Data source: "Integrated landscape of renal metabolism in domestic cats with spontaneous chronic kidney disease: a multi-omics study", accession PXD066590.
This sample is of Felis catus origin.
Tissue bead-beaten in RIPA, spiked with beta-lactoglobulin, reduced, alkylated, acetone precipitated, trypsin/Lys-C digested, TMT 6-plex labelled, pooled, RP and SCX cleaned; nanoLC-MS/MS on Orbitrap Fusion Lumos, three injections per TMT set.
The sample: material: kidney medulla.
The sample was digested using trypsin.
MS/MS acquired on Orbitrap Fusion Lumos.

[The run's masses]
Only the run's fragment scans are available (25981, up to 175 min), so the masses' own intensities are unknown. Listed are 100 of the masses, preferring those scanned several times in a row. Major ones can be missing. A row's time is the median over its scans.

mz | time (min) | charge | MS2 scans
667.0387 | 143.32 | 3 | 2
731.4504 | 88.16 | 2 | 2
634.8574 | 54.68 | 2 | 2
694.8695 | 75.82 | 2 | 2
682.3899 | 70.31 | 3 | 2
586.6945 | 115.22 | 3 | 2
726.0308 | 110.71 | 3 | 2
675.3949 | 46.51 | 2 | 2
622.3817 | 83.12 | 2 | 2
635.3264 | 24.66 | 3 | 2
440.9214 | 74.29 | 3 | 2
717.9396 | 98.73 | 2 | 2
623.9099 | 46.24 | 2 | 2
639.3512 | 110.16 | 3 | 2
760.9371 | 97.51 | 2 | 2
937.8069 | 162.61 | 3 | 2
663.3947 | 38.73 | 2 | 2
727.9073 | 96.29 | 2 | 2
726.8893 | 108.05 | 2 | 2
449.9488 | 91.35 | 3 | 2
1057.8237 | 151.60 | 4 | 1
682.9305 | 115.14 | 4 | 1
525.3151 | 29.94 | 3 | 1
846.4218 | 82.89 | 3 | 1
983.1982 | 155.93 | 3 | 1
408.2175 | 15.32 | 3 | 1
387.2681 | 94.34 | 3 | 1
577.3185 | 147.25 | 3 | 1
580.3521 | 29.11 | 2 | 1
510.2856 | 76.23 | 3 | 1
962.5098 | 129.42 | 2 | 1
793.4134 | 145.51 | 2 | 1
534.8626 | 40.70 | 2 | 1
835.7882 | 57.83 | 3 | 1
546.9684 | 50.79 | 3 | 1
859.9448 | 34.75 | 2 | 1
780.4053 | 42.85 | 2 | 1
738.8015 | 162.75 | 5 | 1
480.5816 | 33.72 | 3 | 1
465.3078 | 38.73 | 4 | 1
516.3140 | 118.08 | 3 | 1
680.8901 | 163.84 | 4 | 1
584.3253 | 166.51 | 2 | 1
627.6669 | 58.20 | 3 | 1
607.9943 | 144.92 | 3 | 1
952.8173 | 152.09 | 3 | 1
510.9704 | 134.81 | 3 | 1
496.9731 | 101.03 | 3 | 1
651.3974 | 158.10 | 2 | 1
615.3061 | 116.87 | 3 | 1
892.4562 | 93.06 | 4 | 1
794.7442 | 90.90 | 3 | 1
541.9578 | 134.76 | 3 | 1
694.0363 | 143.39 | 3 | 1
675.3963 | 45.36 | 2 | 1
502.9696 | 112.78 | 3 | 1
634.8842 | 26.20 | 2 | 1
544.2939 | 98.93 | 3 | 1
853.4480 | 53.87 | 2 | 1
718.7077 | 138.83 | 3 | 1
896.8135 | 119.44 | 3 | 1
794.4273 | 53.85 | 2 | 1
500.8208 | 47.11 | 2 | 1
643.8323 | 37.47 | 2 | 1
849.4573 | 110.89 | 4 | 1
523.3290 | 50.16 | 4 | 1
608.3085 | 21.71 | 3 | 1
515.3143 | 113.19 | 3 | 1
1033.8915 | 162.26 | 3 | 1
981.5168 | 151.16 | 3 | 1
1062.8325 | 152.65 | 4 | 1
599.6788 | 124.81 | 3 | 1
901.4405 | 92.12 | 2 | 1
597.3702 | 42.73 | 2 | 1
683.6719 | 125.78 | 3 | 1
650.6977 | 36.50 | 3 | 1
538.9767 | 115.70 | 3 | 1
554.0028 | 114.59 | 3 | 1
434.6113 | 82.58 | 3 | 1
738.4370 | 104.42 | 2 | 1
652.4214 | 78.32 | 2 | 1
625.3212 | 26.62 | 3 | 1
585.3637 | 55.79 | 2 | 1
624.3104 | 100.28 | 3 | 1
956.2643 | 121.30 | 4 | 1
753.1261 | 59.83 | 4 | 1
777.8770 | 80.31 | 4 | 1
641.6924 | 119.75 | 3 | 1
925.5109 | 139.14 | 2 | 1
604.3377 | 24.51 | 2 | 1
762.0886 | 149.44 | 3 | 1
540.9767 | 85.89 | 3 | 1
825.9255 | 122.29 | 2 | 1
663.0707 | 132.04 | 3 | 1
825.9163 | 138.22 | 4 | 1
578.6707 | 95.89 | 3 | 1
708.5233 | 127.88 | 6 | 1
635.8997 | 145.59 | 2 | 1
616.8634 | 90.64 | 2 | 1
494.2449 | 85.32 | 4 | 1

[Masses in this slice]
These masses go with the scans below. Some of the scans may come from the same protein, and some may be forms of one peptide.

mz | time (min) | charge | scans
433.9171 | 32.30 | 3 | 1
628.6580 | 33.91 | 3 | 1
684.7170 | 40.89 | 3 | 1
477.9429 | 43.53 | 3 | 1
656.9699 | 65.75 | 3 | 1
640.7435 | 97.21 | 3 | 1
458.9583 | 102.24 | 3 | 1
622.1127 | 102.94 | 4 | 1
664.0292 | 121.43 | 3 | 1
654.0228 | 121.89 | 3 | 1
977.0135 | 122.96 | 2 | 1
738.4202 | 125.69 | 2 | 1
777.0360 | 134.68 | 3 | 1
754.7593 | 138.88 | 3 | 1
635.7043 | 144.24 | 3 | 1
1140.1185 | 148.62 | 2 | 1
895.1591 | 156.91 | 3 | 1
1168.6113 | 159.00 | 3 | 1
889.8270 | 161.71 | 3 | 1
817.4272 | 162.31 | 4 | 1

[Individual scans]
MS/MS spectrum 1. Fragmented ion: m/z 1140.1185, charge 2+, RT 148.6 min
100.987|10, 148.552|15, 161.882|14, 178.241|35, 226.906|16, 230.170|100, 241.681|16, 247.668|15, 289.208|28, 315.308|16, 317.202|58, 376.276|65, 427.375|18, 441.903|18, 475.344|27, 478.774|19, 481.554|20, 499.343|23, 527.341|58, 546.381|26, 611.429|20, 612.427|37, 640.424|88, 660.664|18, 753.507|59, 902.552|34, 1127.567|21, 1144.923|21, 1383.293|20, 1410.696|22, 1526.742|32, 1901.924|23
Proposed sequence: [TMT6plex]-SPLIIFSDC[Carbamidomethyl]DLENAVK[TMT6plex]
Confidence: 0.99
Other possibilities: nothing close
From: Aldehyde dehydrogenase domain-containing protein (ALDH9A1, A0ABI7W1M2)
Peaks accounted for: 230.170 -> whole tag; 289.208 -> a1+; 317.202 -> b1+; 376.276 -> y1+; 475.344 -> y2+; 499.343 -> a3+; 527.341 -> b3+; 546.381 -> y3+; 612.427 -> a4+; 640.424 -> b4+; 753.507 -> b5+; 902.552 -> y6+; 1526.742 -> y11+

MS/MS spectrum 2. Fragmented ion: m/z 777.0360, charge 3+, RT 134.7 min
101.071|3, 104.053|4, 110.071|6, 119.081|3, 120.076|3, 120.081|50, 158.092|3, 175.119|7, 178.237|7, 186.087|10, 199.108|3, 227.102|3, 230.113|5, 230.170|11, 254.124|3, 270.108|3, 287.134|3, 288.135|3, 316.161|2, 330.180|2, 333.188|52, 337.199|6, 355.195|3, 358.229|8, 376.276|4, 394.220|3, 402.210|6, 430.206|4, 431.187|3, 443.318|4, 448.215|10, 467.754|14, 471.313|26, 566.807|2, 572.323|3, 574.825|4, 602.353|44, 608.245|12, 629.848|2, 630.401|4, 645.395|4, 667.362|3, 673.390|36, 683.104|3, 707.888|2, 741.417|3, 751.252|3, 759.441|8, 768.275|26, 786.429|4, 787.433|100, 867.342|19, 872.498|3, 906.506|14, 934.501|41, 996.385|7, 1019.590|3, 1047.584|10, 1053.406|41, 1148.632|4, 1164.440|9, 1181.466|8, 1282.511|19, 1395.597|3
Proposed sequence: [TMT6plex]-GALMANFLTQGEVC[Carbamidomethyl]C[Carbamidomethyl]N[Deamidated]GTR
Confidence: 0.99
Other possibilities: nothing close
From: Aldehyde dehydrogenase domain-containing protein (ALDH9A1, A0ABI7W1M2)
Peaks accounted for: 101.071 -> immonium Q; 104.053 -> immonium M; 120.081 -> immonium F; 158.092 -> y1-NH3+; 175.119 -> y1+; 186.087 -> int AN; 230.113 -> int TQ; 230.170 -> whole tag; 287.134 -> int TQG; 316.161 -> y3-NH3+; 333.188 -> y3+; 358.229 -> b2+; 430.206 -> y4-H2O+; 431.187 -> y4-NH3+; 443.318 -> a3+; 448.215 -> y4+; 471.313 -> b3+; 602.353 -> b4+; 608.245 -> y5+; 645.395 -> a5+; 673.390 -> b5+; 751.252 -> y6-NH3+; 759.441 -> a6+; 768.275 -> y6+; 787.433 -> b6+; 867.342 -> y7+; 906.506 -> a7+; 934.501 -> b7+; 996.385 -> y8+; 1019.590 -> a8+; 1047.584 -> b8+; 1053.406 -> y9+; 1148.632 -> b9+; 1164.440 -> y10-NH3+; 1181.466 -> y10+; 1282.511 -> y11+; 1395.597 -> y12+

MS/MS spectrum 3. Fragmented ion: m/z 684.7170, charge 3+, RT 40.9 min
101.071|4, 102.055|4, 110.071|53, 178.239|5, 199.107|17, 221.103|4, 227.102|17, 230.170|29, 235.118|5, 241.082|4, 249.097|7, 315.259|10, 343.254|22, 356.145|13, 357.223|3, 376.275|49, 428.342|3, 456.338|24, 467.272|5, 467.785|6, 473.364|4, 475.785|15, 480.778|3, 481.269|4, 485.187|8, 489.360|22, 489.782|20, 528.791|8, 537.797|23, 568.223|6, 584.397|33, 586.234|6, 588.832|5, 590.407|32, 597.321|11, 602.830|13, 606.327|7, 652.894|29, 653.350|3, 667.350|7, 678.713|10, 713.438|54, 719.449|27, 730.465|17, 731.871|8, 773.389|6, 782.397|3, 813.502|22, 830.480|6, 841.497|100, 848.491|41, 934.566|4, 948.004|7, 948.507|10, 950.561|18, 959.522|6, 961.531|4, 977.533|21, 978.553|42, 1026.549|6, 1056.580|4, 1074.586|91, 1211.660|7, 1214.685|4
Proposed sequence: [TMT6plex]-LIQEQHPEEETIK[TMT6plex]
Confidence: 0.99
Other possibilities: nothing close
From: Spectrin alpha, non-erythrocytic 1 (SPTAN1, A0ABI8AFX9)
Peaks accounted for: 101.071 -> immonium Q; 102.055 -> immonium E; 110.071 -> immonium H; 199.107 -> int PE-CO; 227.102 -> int PE; 230.170 -> whole tag; 235.118 -> int HP; 315.259 -> a1+; 343.254 -> b1+; 356.145 -> int PEE; 376.275 -> y1+; 428.342 -> a2+; 456.338 -> b2+; 480.778 -> b6-H2O++; 481.269 -> b6-NH3++; 485.187 -> int PEEE; 489.360 -> y2+; 489.782 -> b6++; 528.791 -> y7-H2O++; 537.797 -> y7++; 584.397 -> b3+; 586.234 -> int PEEET; 590.407 -> y3+; 597.321 -> y8-H2O++; 602.830 -> b8++; 606.327 -> y8++; 667.350 -> b9++; 678.713 -> parent-H2O+++; 713.438 -> b4+; 719.449 -> y4+; 731.871 -> b10++; 773.389 -> b11-H2O++; 782.397 -> b11++; 813.502 -> a5+; 830.480 -> y5-H2O+; 841.497 -> b5+; 848.491 -> y5+; 950.561 -> a6+; 959.522 -> y6-H2O+; 961.531 -> b6-NH3+; 977.533 -> y6+; 978.553 -> b6+; 1056.580 -> y7-H2O+; 1074.586 -> y7+

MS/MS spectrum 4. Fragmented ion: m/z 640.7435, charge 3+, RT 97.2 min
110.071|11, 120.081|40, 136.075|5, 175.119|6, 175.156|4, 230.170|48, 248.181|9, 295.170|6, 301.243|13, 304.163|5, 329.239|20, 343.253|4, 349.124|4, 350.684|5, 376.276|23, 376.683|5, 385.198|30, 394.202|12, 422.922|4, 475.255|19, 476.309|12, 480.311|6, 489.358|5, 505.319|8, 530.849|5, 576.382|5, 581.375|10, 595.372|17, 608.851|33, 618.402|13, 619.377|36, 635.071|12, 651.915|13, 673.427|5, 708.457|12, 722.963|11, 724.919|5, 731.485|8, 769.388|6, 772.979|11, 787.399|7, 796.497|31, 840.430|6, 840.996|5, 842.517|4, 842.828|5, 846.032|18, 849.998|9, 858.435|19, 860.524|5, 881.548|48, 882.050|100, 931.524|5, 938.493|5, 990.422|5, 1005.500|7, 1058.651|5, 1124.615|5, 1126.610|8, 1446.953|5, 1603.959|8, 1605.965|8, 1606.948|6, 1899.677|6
Proposed sequence: [TMT6plex]-VFVQK[TMT6plex]EILEK[TMT6plex]
Confidence: 0.99
Other possibilities: nothing close
From: Aldehyde dehydrogenase domain-containing protein (ALDH9A1, A0ABI7W1M2)
Peaks accounted for: 120.081 -> immonium F; 230.170 -> whole tag; 301.243 -> a1+; 329.239 -> b1+; 376.276 -> y1+; 476.309 -> b2+; 505.319 -> y2+; 530.849 -> b5++; 595.372 -> b6++; 618.402 -> y3+; 635.071 -> parent-NH3+++; 651.915 -> b7++; 673.427 -> y7++; 708.457 -> b8++; 722.963 -> y8++; 731.485 -> y4+; 772.979 -> b9++; 796.497 -> y9++; 842.517 -> y5-H2O+; 860.524 -> y5+

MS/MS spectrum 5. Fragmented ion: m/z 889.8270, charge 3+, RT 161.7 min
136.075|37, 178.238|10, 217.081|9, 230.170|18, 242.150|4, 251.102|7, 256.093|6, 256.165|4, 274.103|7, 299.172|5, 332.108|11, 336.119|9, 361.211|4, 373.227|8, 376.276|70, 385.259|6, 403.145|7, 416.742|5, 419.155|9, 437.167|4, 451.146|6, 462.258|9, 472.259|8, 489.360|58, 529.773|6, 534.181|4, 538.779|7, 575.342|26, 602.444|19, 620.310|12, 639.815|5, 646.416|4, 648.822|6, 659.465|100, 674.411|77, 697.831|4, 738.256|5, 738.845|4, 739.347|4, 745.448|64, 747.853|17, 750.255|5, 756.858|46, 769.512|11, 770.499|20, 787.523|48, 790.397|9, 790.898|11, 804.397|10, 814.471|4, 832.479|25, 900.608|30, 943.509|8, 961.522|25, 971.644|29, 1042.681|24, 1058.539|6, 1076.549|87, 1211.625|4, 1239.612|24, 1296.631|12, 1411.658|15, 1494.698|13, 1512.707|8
Proposed sequence: [TMT6plex]-MTLVASEDYGDTLAAIQGLLK[TMT6plex]
Confidence: 0.99
Other possibilities: nothing close
From: Spectrin alpha, non-erythrocytic 1 (SPTAN1, A0ABI8AFX9)
Peaks accounted for: 136.075 -> immonium Y; 217.081 -> int SE; 230.170 -> whole tag; 242.150 -> int IQ; 256.093 -> int GDT-H2O; 256.165 -> int LAA; 274.103 -> int GDT; 299.172 -> int IQG; 332.108 -> int SED; 336.119 -> int DYG; 361.211 -> b1+; 376.276 -> y1+; 403.145 -> int ASED; 437.167 -> int YGDT; 451.146 -> int DYGD; 462.258 -> b2+; 489.360 -> y2+; 575.342 -> b3+; 602.444 -> y3+; 646.416 -> a4+; 659.465 -> y4+; 674.411 -> b4+; 745.448 -> b5+; 770.499 -> y5-NH3+; 787.523 -> y5+; 814.471 -> b6-H2O+; 832.479 -> b6+; 900.608 -> y6+; 943.509 -> b7-H2O+; 961.522 -> b7+; 971.644 -> y7+; 1042.681 -> y8+; 1058.539 -> b8-H2O+; 1076.549 -> b8+; 1211.625 -> a9+; 1239.612 -> b9+; 1296.631 -> b10+; 1411.658 -> b11+; 1494.698 -> b12-H2O+; 1512.707 -> b12+

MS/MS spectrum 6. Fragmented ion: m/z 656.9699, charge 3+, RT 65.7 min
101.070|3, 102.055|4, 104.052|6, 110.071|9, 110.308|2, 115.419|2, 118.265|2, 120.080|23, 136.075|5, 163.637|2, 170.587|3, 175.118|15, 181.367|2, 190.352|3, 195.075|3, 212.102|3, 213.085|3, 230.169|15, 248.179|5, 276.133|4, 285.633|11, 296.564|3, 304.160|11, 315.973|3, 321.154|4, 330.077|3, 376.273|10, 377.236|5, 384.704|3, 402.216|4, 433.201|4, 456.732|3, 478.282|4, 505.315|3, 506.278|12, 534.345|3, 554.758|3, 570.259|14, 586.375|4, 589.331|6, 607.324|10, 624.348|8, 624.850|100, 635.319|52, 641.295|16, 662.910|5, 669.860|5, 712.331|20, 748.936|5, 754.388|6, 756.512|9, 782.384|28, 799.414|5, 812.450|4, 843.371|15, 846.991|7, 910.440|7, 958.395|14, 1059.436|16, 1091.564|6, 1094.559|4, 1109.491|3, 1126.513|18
Proposed sequence: [TMT6plex]-FEEFQTDMAAHEER
Confidence: 0.99
Other possibilities: nothing close
From: Spectrin alpha, non-erythrocytic 1 (SPTAN1, A0ABI8AFX9)
Peaks accounted for: 101.070 -> immonium Q; 102.055 -> immonium E; 104.052 -> immonium M; 110.071 -> immonium H; 120.080 -> immonium F; 175.118 -> y1+; 230.169 -> whole tag; 276.133 -> int FQ; 285.633 -> y4++; 304.160 -> y2+; 321.154 -> y5++; 377.236 -> b1+; 433.201 -> y3+; 478.282 -> a2+; 506.278 -> b2+; 570.259 -> y4+; 607.324 -> a3+; 635.319 -> b3+; 641.295 -> y5+; 712.331 -> y6+; 754.388 -> a4+; 782.384 -> b4+; 843.371 -> y7+; 910.440 -> b5+; 958.395 -> y8+; 1059.436 -> y9+; 1109.491 -> b7-NH3+; 1126.513 -> b7+

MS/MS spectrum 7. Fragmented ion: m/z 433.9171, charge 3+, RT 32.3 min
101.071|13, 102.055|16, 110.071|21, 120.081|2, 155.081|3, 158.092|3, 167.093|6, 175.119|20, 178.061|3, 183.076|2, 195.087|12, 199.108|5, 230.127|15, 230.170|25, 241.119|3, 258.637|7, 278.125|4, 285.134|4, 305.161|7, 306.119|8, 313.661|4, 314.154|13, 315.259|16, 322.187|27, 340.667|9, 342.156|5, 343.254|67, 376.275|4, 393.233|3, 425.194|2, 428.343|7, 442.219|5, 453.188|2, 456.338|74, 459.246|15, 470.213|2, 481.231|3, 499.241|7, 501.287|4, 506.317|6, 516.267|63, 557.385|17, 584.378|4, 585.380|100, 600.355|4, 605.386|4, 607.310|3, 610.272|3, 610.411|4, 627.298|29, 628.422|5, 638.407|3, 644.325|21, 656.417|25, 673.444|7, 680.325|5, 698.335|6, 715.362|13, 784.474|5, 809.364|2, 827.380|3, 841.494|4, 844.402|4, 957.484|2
Proposed sequence: [TMT6plex]-LLEAQGHFR
Confidence: 0.99
Other possibilities: nothing close
From: Spectrin alpha, non-erythrocytic 1 (SPTAN1, A0ABI8AFX9)
Peaks accounted for: 101.071 -> immonium Q; 102.055 -> immonium E; 110.071 -> immonium H; 120.081 -> immonium F; 158.092 -> y1-NH3+; 167.093 -> int GH-CO; 175.119 -> y1+; 195.087 -> int GH; 230.127 -> y3++; 230.170 -> whole tag; 258.637 -> y4++; 285.134 -> int HF; 305.161 -> y2-NH3+; 314.154 -> y5-NH3++; 315.259 -> a1+; 322.187 -> y2+; 342.156 -> int GHF; 343.254 -> b1+; 428.343 -> a2+; 442.219 -> y3-NH3+; 456.338 -> b2+; 459.246 -> y3+; 470.213 -> int QGHF; 499.241 -> y4-NH3+; 516.267 -> y4+; 557.385 -> a3+; 585.380 -> b3+; 627.298 -> y5-NH3+; 628.422 -> a4+; 638.407 -> b4-H2O+; 644.325 -> y5+; 656.417 -> b4+; 698.335 -> y6-NH3+; 715.362 -> y6+; 784.474 -> b5+; 827.380 -> y7-NH3+; 841.494 -> b6+; 844.402 -> y7+; 957.484 -> y8+

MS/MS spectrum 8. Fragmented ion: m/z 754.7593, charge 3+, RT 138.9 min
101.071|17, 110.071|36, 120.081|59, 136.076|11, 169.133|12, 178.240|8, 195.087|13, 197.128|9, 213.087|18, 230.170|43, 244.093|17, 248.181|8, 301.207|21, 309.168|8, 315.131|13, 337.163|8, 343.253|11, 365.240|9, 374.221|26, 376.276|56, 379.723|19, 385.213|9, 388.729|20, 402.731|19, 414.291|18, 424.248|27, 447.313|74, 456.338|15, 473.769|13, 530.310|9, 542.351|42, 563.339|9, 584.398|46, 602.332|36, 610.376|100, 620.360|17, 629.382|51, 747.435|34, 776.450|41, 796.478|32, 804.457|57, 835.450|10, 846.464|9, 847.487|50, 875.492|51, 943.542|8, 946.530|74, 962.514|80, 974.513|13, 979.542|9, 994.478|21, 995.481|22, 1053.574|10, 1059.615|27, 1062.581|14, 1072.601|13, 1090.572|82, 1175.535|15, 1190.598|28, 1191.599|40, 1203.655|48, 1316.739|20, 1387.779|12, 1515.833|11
Proposed sequence: [TMT6plex]-ALQSFADQLIAAGHYAK[TMT6plex]
Confidence: 0.99
Other possibilities: nothing close
From: Spectrin alpha, non-erythrocytic 1 (SPTAN1, A0ABI8AFX9)
Peaks accounted for: 101.071 -> immonium Q; 110.071 -> immonium H; 120.081 -> immonium F; 136.076 -> immonium Y; 195.087 -> int GH; 230.170 -> whole tag; 244.093 -> int DQ; 301.207 -> b1+; 315.131 -> int ADQ; 337.163 -> int AAGH; 374.221 -> y4++; 376.276 -> y1+; 402.731 -> y5++; 414.291 -> b2+; 447.313 -> y2+; 473.769 -> y7++; 530.310 -> y8++; 542.351 -> b3+; 610.376 -> y3+; 629.382 -> b4+; 747.435 -> y4+; 776.450 -> b5+; 804.457 -> y5+; 847.487 -> b6+; 875.492 -> y6+; 946.530 -> y7+; 962.514 -> b7+; 1059.615 -> y8+; 1062.581 -> a8+; 1090.572 -> b8+; 1203.655 -> b9+; 1316.739 -> b10+; 1387.779 -> b11+; 1515.833 -> b13+

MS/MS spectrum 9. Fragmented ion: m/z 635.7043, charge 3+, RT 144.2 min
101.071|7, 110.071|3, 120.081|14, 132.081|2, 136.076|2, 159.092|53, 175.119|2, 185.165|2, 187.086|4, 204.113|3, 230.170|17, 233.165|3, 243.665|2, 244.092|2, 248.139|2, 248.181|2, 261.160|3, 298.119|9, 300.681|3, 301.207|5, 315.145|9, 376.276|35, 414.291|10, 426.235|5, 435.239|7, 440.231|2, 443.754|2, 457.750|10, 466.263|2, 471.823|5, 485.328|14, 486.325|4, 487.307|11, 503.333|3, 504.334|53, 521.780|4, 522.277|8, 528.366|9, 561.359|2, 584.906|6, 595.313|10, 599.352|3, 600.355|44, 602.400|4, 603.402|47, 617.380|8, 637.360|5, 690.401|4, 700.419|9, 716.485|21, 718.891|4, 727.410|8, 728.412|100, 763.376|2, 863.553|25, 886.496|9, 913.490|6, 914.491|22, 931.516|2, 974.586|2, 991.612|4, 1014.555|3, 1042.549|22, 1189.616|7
Proposed sequence: [TMT6plex]-ALADQWQFLVQK[TMT6plex]
Confidence: 0.99
Other possibilities: nothing close
From: Spectrin alpha, non-erythrocytic 1 (SPTAN1, A0ABI8AFX9)
Peaks accounted for: 101.071 -> immonium Q; 120.081 -> immonium F; 159.092 -> immonium W; 230.170 -> whole tag; 233.165 -> int FL-CO; 244.092 -> int DQ; 261.160 -> int FL; 301.207 -> b1+; 315.145 -> int QW; 376.276 -> y1+; 414.291 -> b2+; 485.328 -> b3+; 486.325 -> y2-H2O+; 487.307 -> y2-NH3+; 504.334 -> y2+; 600.355 -> b4+; 603.402 -> y3+; 700.419 -> a5+; 716.485 -> y4+; 728.412 -> b5+; 863.553 -> y5+; 886.496 -> a6+; 914.491 -> b6+; 974.586 -> y6-NH3+; 991.612 -> y6+; 1014.555 -> a7+; 1042.549 -> b7+; 1189.616 -> b8+

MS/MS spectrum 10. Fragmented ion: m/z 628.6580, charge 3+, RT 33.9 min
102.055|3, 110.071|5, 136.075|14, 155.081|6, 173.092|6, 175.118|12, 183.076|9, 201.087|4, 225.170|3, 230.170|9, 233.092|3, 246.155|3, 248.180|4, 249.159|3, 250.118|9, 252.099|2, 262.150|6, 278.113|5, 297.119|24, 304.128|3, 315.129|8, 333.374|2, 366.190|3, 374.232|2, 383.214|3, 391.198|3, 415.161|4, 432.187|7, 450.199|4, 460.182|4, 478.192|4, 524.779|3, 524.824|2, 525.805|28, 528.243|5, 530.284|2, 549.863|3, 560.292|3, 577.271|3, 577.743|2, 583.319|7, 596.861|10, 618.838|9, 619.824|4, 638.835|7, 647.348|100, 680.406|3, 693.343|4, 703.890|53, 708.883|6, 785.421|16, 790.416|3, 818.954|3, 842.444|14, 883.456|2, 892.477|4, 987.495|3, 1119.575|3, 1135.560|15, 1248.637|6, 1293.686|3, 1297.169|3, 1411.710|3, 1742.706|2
Proposed sequence: EANYIGADK[TMT6plex]YFHAR
Confidence: 0.99
Other possibilities: nothing close
From: Serum amyloid A protein (SAA1, P19707)
Peaks accounted for: 102.055 -> a1+; 110.071 -> immonium H; 136.075 -> immonium Y; 173.092 -> a2+; 175.118 -> y1+; 183.076 -> b2-H2O+; 201.087 -> b2+; 230.170 -> whole tag; 246.155 -> y2+; 250.118 -> int NY-CO; 278.113 -> int NY; 297.119 -> b3-H2O+; 315.129 -> b3+; 366.190 -> y3-NH3+; 383.214 -> y3+; 391.198 -> int NYI; 450.199 -> a4+; 460.182 -> b4-H2O+; 478.192 -> b4+; 525.805 -> y6++; 530.284 -> y4+; 583.319 -> y7++; 618.838 -> y8++; 638.835 -> y9-NH3++; 647.348 -> y9++; 693.343 -> y5+; 703.890 -> y10++; 785.421 -> y11++; 842.444 -> y12++; 1293.686 -> y9+

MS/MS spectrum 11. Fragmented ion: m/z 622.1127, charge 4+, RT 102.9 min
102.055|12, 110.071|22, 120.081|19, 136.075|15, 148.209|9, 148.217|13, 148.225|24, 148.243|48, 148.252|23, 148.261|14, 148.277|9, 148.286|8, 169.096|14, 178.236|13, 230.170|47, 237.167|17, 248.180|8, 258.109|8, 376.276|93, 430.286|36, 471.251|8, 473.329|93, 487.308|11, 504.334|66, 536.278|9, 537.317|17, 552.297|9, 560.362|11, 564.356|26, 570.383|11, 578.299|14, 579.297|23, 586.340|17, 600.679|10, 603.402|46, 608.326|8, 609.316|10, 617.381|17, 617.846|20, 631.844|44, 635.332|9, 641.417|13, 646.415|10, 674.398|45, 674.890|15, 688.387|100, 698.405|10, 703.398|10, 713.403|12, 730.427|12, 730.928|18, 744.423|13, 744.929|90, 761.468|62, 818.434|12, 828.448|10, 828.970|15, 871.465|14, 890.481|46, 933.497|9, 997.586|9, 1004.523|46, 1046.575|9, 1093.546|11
Proposed sequence: [TMT6plex]-GLDK[TMT6plex]ETC[Carbamidomethyl]LIPAVQEPK[TMT6plex]
Confidence: 0.90
Other possibilities: nothing close
From: Ubiquitin conjugation factor E4 (UBE4A, A0ABI8A8P0)
Peaks accounted for: 102.055 -> immonium E; 230.170 -> whole tag; 237.167 -> y2++; 376.276 -> y1+; 473.329 -> y2+; 487.308 -> a3+; 631.844 -> b7++; 688.387 -> b8++; 713.403 -> y4-NH3+; 730.427 -> y4+; 744.929 -> b9++; 828.970 -> b11++; 997.586 -> y7+; 1046.575 -> b15-H2O++

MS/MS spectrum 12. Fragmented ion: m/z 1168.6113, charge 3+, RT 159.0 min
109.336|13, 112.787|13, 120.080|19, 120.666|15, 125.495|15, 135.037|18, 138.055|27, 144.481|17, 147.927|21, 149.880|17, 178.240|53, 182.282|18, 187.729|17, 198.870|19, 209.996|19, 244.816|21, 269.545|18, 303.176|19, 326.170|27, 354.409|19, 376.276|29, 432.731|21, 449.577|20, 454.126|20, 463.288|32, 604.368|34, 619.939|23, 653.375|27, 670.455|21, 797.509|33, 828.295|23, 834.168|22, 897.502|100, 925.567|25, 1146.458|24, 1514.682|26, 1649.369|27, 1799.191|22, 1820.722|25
Proposed sequence: [TMT6plex]-VVAGLQAGMC[Carbamidomethyl]FINNYNVSPVELPFGGYK[TMT6plex] at M+1
Confidence: 0.30
Other possibilities: [TMT6plex]-VVAGLQAGMC[Carbamidomethyl]FINNYN[Deamidated]VSPVELPFGGYK[TMT6plex] - 0.10; [TMT6plex]-VVAGLQAGMC[Carbamidomethyl]FIN[Deamidated]NYNVSPVELPFGGYK[TMT6plex] - 0.10; [TMT6plex]-VVAGLQAGMC[Carbamidomethyl]FINN[Deamidated]YNVSPVELPFGGYK[TMT6plex] - 0.10
The 1 Da shift has two readings: isotope or deamidation.
From: Aldehyde dehydrogenase domain-containing protein (ALDH9A1, A0ABI7W1M2), if the peptide is right
Fragments explained for the first candidate: 120.080 -> immonium F; 326.170 -> int PVE; 376.276 -> y1+; 653.375 -> y4+; 797.509 -> b6+; 897.502 -> y6+; 925.567 -> b8+

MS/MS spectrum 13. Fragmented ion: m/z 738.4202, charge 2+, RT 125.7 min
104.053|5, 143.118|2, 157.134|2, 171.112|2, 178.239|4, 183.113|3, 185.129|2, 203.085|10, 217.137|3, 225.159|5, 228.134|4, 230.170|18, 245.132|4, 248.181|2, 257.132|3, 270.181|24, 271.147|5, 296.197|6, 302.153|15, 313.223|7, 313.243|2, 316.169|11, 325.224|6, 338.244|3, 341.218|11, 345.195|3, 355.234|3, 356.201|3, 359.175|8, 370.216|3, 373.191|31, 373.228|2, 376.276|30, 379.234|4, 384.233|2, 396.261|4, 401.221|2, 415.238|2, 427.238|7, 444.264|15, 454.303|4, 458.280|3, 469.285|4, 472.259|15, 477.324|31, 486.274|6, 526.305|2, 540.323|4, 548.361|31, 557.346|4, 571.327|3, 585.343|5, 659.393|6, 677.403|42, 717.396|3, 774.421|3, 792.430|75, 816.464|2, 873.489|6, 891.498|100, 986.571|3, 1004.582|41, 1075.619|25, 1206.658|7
Proposed sequence: unknown

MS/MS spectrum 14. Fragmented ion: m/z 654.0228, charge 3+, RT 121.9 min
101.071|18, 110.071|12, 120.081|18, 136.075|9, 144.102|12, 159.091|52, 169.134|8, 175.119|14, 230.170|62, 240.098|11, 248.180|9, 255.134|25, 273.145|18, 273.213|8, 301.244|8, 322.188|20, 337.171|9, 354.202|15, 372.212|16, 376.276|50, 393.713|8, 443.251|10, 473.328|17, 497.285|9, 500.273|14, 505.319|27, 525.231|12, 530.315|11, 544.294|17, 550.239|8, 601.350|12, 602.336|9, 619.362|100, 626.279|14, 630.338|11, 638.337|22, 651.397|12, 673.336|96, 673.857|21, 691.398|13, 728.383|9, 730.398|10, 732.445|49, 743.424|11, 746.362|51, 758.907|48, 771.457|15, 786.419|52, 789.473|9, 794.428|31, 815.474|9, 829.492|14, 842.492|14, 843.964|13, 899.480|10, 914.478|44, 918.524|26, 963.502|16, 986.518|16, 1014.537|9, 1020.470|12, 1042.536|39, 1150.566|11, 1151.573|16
Proposed sequence: [TMT6plex]-EANELQQWINEK[TMT6plex]
Confidence: 0.99
Other possibilities: nothing close
From: Spectrin alpha, non-erythrocytic 1 (SPTAN1, A0ABI8AFX9)
Peaks accounted for: 101.071 -> immonium Q; 159.091 -> immonium W; 230.170 -> whole tag; 376.276 -> y1+; 505.319 -> y2+; 544.294 -> b3+; 601.350 -> y3-H2O+; 602.336 -> y3-NH3+; 619.362 -> y3+; 673.336 -> b4+; 732.445 -> y4+; 786.419 -> b5+; 914.478 -> b6+; 918.524 -> y5+; 1014.537 -> a7+; 1042.536 -> b7+

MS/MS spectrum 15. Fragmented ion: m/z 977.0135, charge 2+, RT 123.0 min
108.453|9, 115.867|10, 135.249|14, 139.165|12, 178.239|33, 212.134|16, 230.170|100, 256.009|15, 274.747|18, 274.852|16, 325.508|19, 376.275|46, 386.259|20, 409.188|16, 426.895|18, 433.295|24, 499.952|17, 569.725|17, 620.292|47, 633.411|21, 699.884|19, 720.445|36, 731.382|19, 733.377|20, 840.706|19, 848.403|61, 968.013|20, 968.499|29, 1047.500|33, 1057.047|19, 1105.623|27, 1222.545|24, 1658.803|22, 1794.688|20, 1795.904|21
Proposed sequence: [TMT6plex]-C[Carbamidomethyl]TELDQAWSSLGK[TMT6plex]
Confidence: 0.99
Other possibilities: nothing close
From: Spectrin alpha, non-erythrocytic 1 (SPTAN1, A0ABI8AFX9)
Peaks accounted for: 230.170 -> whole tag; 376.275 -> y1+; 433.295 -> y2+; 620.292 -> b3+; 633.411 -> y4+; 720.445 -> y5+; 733.377 -> b4+; 848.403 -> b5+; 968.013 -> parent-H2O++; 968.499 -> parent-NH3++; 1047.500 -> b7+; 1105.623 -> y8+

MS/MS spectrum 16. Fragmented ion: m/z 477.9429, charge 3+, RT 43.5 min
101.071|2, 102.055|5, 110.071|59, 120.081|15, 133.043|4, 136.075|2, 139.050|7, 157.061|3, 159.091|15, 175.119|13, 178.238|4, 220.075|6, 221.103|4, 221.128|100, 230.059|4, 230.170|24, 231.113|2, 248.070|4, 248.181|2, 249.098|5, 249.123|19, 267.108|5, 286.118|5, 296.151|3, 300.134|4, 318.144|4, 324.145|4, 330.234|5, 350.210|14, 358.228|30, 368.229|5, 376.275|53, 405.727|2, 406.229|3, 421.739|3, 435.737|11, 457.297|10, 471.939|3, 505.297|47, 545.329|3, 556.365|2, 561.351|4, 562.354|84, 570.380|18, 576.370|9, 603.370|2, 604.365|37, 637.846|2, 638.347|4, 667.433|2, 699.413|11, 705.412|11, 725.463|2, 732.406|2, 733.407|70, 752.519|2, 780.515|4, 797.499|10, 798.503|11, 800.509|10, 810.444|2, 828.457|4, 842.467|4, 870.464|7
Proposed sequence: [TMT6plex]-QFVEHWK[TMT6plex]
Confidence: 0.99
Other possibilities: nothing close
From: Spectrin alpha, non-erythrocytic 1 (SPTAN1, A0ABI8AFX9)
Peaks accounted for: 101.071 -> immonium Q; 102.055 -> immonium E; 110.071 -> immonium H; 120.081 -> immonium F; 159.091 -> immonium W; 230.170 -> whole tag; 249.098 -> int EH-H2O; 267.108 -> int EH; 296.151 -> int HW-CO; 324.145 -> int HW; 330.234 -> a1+; 350.210 -> y3++; 358.228 -> b1+; 376.275 -> y1+; 405.727 -> y4-H2O++; 435.737 -> b5++; 471.939 -> parent-H2O+++; 505.297 -> b2+; 545.329 -> y2-NH3+; 562.354 -> y2+; 576.370 -> a3+; 604.365 -> b3+; 699.413 -> y3+; 705.412 -> a4+; 733.407 -> b4+; 810.444 -> y4-H2O+; 828.457 -> y4+; 842.467 -> a5+; 870.464 -> b5+

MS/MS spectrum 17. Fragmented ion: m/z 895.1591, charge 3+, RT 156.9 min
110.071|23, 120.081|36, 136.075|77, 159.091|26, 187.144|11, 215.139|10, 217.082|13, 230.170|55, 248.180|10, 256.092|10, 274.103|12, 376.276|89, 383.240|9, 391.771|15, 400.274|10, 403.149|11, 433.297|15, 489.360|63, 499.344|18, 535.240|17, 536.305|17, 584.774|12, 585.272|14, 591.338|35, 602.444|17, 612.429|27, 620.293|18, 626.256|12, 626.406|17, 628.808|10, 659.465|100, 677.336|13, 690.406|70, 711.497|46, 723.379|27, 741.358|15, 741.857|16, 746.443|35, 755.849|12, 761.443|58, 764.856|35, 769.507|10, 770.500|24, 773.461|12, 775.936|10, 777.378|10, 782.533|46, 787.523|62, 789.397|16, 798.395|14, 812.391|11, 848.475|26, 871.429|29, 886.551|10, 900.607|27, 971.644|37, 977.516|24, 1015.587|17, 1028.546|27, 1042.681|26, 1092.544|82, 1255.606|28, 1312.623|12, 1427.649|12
Relative to scan 5, the neutral mass is about 16.00 Da heavier. The peaks in common include that scan's y1+, y2+, y3+, y4+, y5+, y6+, y7+ and y8+. Moved by the same mass: scan 5's b3+ to 591.338, b4+ to 690.406, b5+ to 761.443, b6+ to 848.475, b7+ to 977.516.
Proposed sequence: [TMT6plex]-M[Oxidation]TLVASEDYGDTLAAIQGLLK[TMT6plex]
Confidence: 0.99
Other possibilities: nothing close
From: Spectrin alpha, non-erythrocytic 1 (SPTAN1, A0ABI8AFX9)
Peaks accounted for: 136.075 -> immonium Y; 187.144 -> int TL-CO; 215.139 -> int TL; 217.082 -> int SE; 230.170 -> whole tag; 256.092 -> int GDT-H2O; 274.103 -> int GDT; 376.276 -> y1+; 403.149 -> int ASED; 489.360 -> y2+; 591.338 -> b3+; 602.444 -> y3+; 626.406 -> b4-CH4SO+; 659.465 -> y4+; 690.406 -> b4+; 761.443 -> b5+; 770.500 -> y5-NH3+; 787.523 -> y5+; 848.475 -> b6+; 900.607 -> y6+; 971.644 -> y7+; 977.516 -> b7+; 1028.546 -> b8-CH4SO+; 1042.681 -> y8+; 1092.544 -> b8+; 1255.606 -> b9+; 1312.623 -> b10+; 1427.649 -> b11+

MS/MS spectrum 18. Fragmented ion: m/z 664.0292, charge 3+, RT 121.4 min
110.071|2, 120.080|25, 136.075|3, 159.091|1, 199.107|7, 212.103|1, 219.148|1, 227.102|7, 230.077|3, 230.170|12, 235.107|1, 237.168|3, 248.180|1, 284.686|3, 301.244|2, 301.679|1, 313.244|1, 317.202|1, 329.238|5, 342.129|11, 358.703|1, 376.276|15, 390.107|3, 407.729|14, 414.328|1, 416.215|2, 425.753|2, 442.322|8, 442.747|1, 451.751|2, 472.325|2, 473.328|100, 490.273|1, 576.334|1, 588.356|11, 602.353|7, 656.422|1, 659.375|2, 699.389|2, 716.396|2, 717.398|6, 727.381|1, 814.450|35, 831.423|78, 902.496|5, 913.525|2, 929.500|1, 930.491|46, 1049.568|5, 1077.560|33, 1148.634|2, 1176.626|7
Proposed sequence: [TMT6plex]-VLC[Carbamidomethyl]GGDVFVPEDPK[TMT6plex]
Confidence: 0.99
Other possibilities: nothing close
From: Aldehyde dehydrogenase domain-containing protein (ALDH9A1, A0ABI7W1M2)
Peaks accounted for: 120.080 -> immonium F; 199.107 -> int PE-CO; 227.102 -> int PE; 230.077 -> int GGD; 230.170 -> whole tag; 237.168 -> y2++; 301.244 -> a1+; 329.238 -> b1+; 342.129 -> int PED; 376.276 -> y1+; 390.107 -> int C[Carbamidomethyl]GGD; 407.729 -> y5++; 414.328 -> a2+; 442.322 -> b2+; 473.328 -> y2+; 588.356 -> y3+; 602.353 -> b3+; 659.375 -> b4+; 699.389 -> y4-H2O+; 716.396 -> b5+; 717.398 -> y4+; 814.450 -> y5+; 831.423 -> b6+; 902.496 -> a7+; 913.525 -> y6+; 930.491 -> b7+; 1049.568 -> a8+; 1077.560 -> b8+; 1148.634 -> a9+; 1176.626 -> b9+

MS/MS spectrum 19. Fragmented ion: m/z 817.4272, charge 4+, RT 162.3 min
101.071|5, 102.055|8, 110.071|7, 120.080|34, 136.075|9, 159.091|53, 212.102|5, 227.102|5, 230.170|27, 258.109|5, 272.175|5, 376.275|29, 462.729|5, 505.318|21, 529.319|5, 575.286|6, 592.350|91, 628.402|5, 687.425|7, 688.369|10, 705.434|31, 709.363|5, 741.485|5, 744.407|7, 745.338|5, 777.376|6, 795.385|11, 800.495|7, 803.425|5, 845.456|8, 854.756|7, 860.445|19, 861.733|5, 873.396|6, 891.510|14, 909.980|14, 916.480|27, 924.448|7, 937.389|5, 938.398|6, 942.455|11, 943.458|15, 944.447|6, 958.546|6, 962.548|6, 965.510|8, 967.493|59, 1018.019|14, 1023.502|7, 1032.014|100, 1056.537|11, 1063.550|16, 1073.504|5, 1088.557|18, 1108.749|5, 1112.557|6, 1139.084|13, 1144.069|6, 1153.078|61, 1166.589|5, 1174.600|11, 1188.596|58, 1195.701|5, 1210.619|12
Proposed sequence: [TMT6plex]-LGESQTLQQFSRDVDEIEAWISEK[TMT6plex]
Confidence: 0.99
Other possibilities: nothing close
From: Spectrin alpha, non-erythrocytic 1 (SPTAN1, A0ABI8AFX9)
Peaks accounted for: 101.071 -> immonium Q; 102.055 -> immonium E; 120.080 -> immonium F; 159.091 -> immonium W; 230.170 -> whole tag; 376.275 -> y1+; 505.318 -> y2+; 529.319 -> b3+; 592.350 -> y3+; 687.425 -> y4-H2O+; 705.434 -> y4+; 744.407 -> b5+; 845.456 -> b6+; 860.445 -> b13++; 891.510 -> y5+; 909.980 -> b14++; 958.546 -> b7+; 962.548 -> y6+; 967.493 -> b15++; 1018.019 -> y15-H2O++; 1023.502 -> b16-NH3++; 1032.014 -> b16++; 1088.557 -> b17++; 1144.069 -> b18-H2O++; 1153.078 -> b18++; 1188.596 -> b19++

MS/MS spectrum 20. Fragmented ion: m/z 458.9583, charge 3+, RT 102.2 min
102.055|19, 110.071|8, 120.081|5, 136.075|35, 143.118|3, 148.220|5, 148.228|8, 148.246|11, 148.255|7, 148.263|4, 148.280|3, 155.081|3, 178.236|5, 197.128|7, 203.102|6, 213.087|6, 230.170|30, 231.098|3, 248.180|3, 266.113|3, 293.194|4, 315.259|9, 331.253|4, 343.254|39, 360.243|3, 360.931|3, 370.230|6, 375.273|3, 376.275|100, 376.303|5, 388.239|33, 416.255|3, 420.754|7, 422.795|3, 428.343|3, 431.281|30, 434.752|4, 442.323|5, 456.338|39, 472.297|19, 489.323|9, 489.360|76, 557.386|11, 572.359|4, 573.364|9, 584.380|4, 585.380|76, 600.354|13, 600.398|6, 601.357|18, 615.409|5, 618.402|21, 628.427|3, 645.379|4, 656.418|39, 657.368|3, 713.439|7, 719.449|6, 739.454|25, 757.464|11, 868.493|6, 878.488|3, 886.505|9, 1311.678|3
Proposed sequence: [TMT6plex]-LLEATELK[TMT6plex]
Confidence: 0.99
Other possibilities: nothing close
From: Spectrin alpha, non-erythrocytic 1 (SPTAN1, A0ABI8AFX9)
Peaks accounted for: 102.055 -> immonium E; 203.102 -> int TE-CO; 213.087 -> int TE-H2O; 230.170 -> whole tag; 231.098 -> int TE; 315.259 -> a1+; 343.254 -> b1+; 376.275 -> y1+; 428.343 -> a2+; 456.338 -> b2+; 489.360 -> y2+; 557.386 -> a3+; 585.380 -> b3+; 618.402 -> y3+; 628.427 -> a4+; 656.418 -> b4+; 719.449 -> y4+; 739.454 -> b5-H2O+; 757.464 -> b5+; 868.493 -> b6-H2O+; 886.505 -> b6+

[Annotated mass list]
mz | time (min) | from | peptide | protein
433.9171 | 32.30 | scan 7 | [TMT6plex]-LLEAQGHFR | SPTAN1
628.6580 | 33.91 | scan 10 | EANYIGADK[TMT6plex]YFHAR | SAA1
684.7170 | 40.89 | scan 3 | [TMT6plex]-LIQEQHPEEETIK[TMT6plex] | SPTAN1
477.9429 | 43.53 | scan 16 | [TMT6plex]-QFVEHWK[TMT6plex] | SPTAN1
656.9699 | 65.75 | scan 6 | [TMT6plex]-FEEFQTDMAAHEER | SPTAN1
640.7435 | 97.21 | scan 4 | [TMT6plex]-VFVQK[TMT6plex]EILEK[TMT6plex] | ALDH9A1
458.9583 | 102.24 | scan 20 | [TMT6plex]-LLEATELK[TMT6plex] | SPTAN1
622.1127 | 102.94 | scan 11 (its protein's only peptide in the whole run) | [TMT6plex]-GLDK[TMT6plex]ETC[Carbamidomethyl]LIPAVQEPK[TMT6plex] | UBE4A (rests on one peptide)
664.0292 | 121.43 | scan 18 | [TMT6plex]-VLC[Carbamidomethyl]GGDVFVPEDPK[TMT6plex] | ALDH9A1
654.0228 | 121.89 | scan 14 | [TMT6plex]-EANELQQWINEK[TMT6plex] | SPTAN1
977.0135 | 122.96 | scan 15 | [TMT6plex]-C[Carbamidomethyl]TELDQAWSSLGK[TMT6plex] | SPTAN1
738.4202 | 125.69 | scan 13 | unknown | -
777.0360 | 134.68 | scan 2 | [TMT6plex]-GALMANFLTQGEVC[Carbamidomethyl]C[Carbamidomethyl]N[Deamidated]GTR | ALDH9A1
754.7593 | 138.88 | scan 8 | [TMT6plex]-ALQSFADQLIAAGHYAK[TMT6plex] | SPTAN1
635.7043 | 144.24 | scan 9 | [TMT6plex]-ALADQWQFLVQK[TMT6plex] | SPTAN1
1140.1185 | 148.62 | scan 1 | [TMT6plex]-SPLIIFSDC[Carbamidomethyl]DLENAVK[TMT6plex] | ALDH9A1
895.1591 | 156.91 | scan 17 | [TMT6plex]-M[Oxidation]TLVASEDYGDTLAAIQGLLK[TMT6plex] | SPTAN1
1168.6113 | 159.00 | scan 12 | [TMT6plex]-VVAGLQAGMC[Carbamidomethyl]FINNYNVSPVELPFGGYK[TMT6plex] at M+1 (only a guess) | ALDH9A1, if the peptide is right
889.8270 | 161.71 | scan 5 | [TMT6plex]-MTLVASEDYGDTLAAIQGLLK[TMT6plex] | SPTAN1
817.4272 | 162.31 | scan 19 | [TMT6plex]-LGESQTLQQFSRDVDEIEAWISEK[TMT6plex] | SPTAN1

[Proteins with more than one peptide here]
- Scans 1, 2, 4 and 18: 4 peptides of Aldehyde dehydrogenase domain-containing protein (ALDH9A1, A0ABI7W1M2). These scans cover residues 283-327 and 377-390 of its 518 residues. Scan 12 may belong here too.
- Scans 3, 5, 6, 7, 8, 9, 14, 15, 16, 17, 19 and 20: 11 peptides of Spectrin alpha, non-erythrocytic 1 (SPTAN1, A0ABI8AFX9). These scans cover residues 191-204, 215-227, 663-670, 1099-1110, 1314-1326, 1503-1519, 1547-1570, 1635-1646, 1847-1853, 1890-1910 and 2079-2087 of its 2472 residues.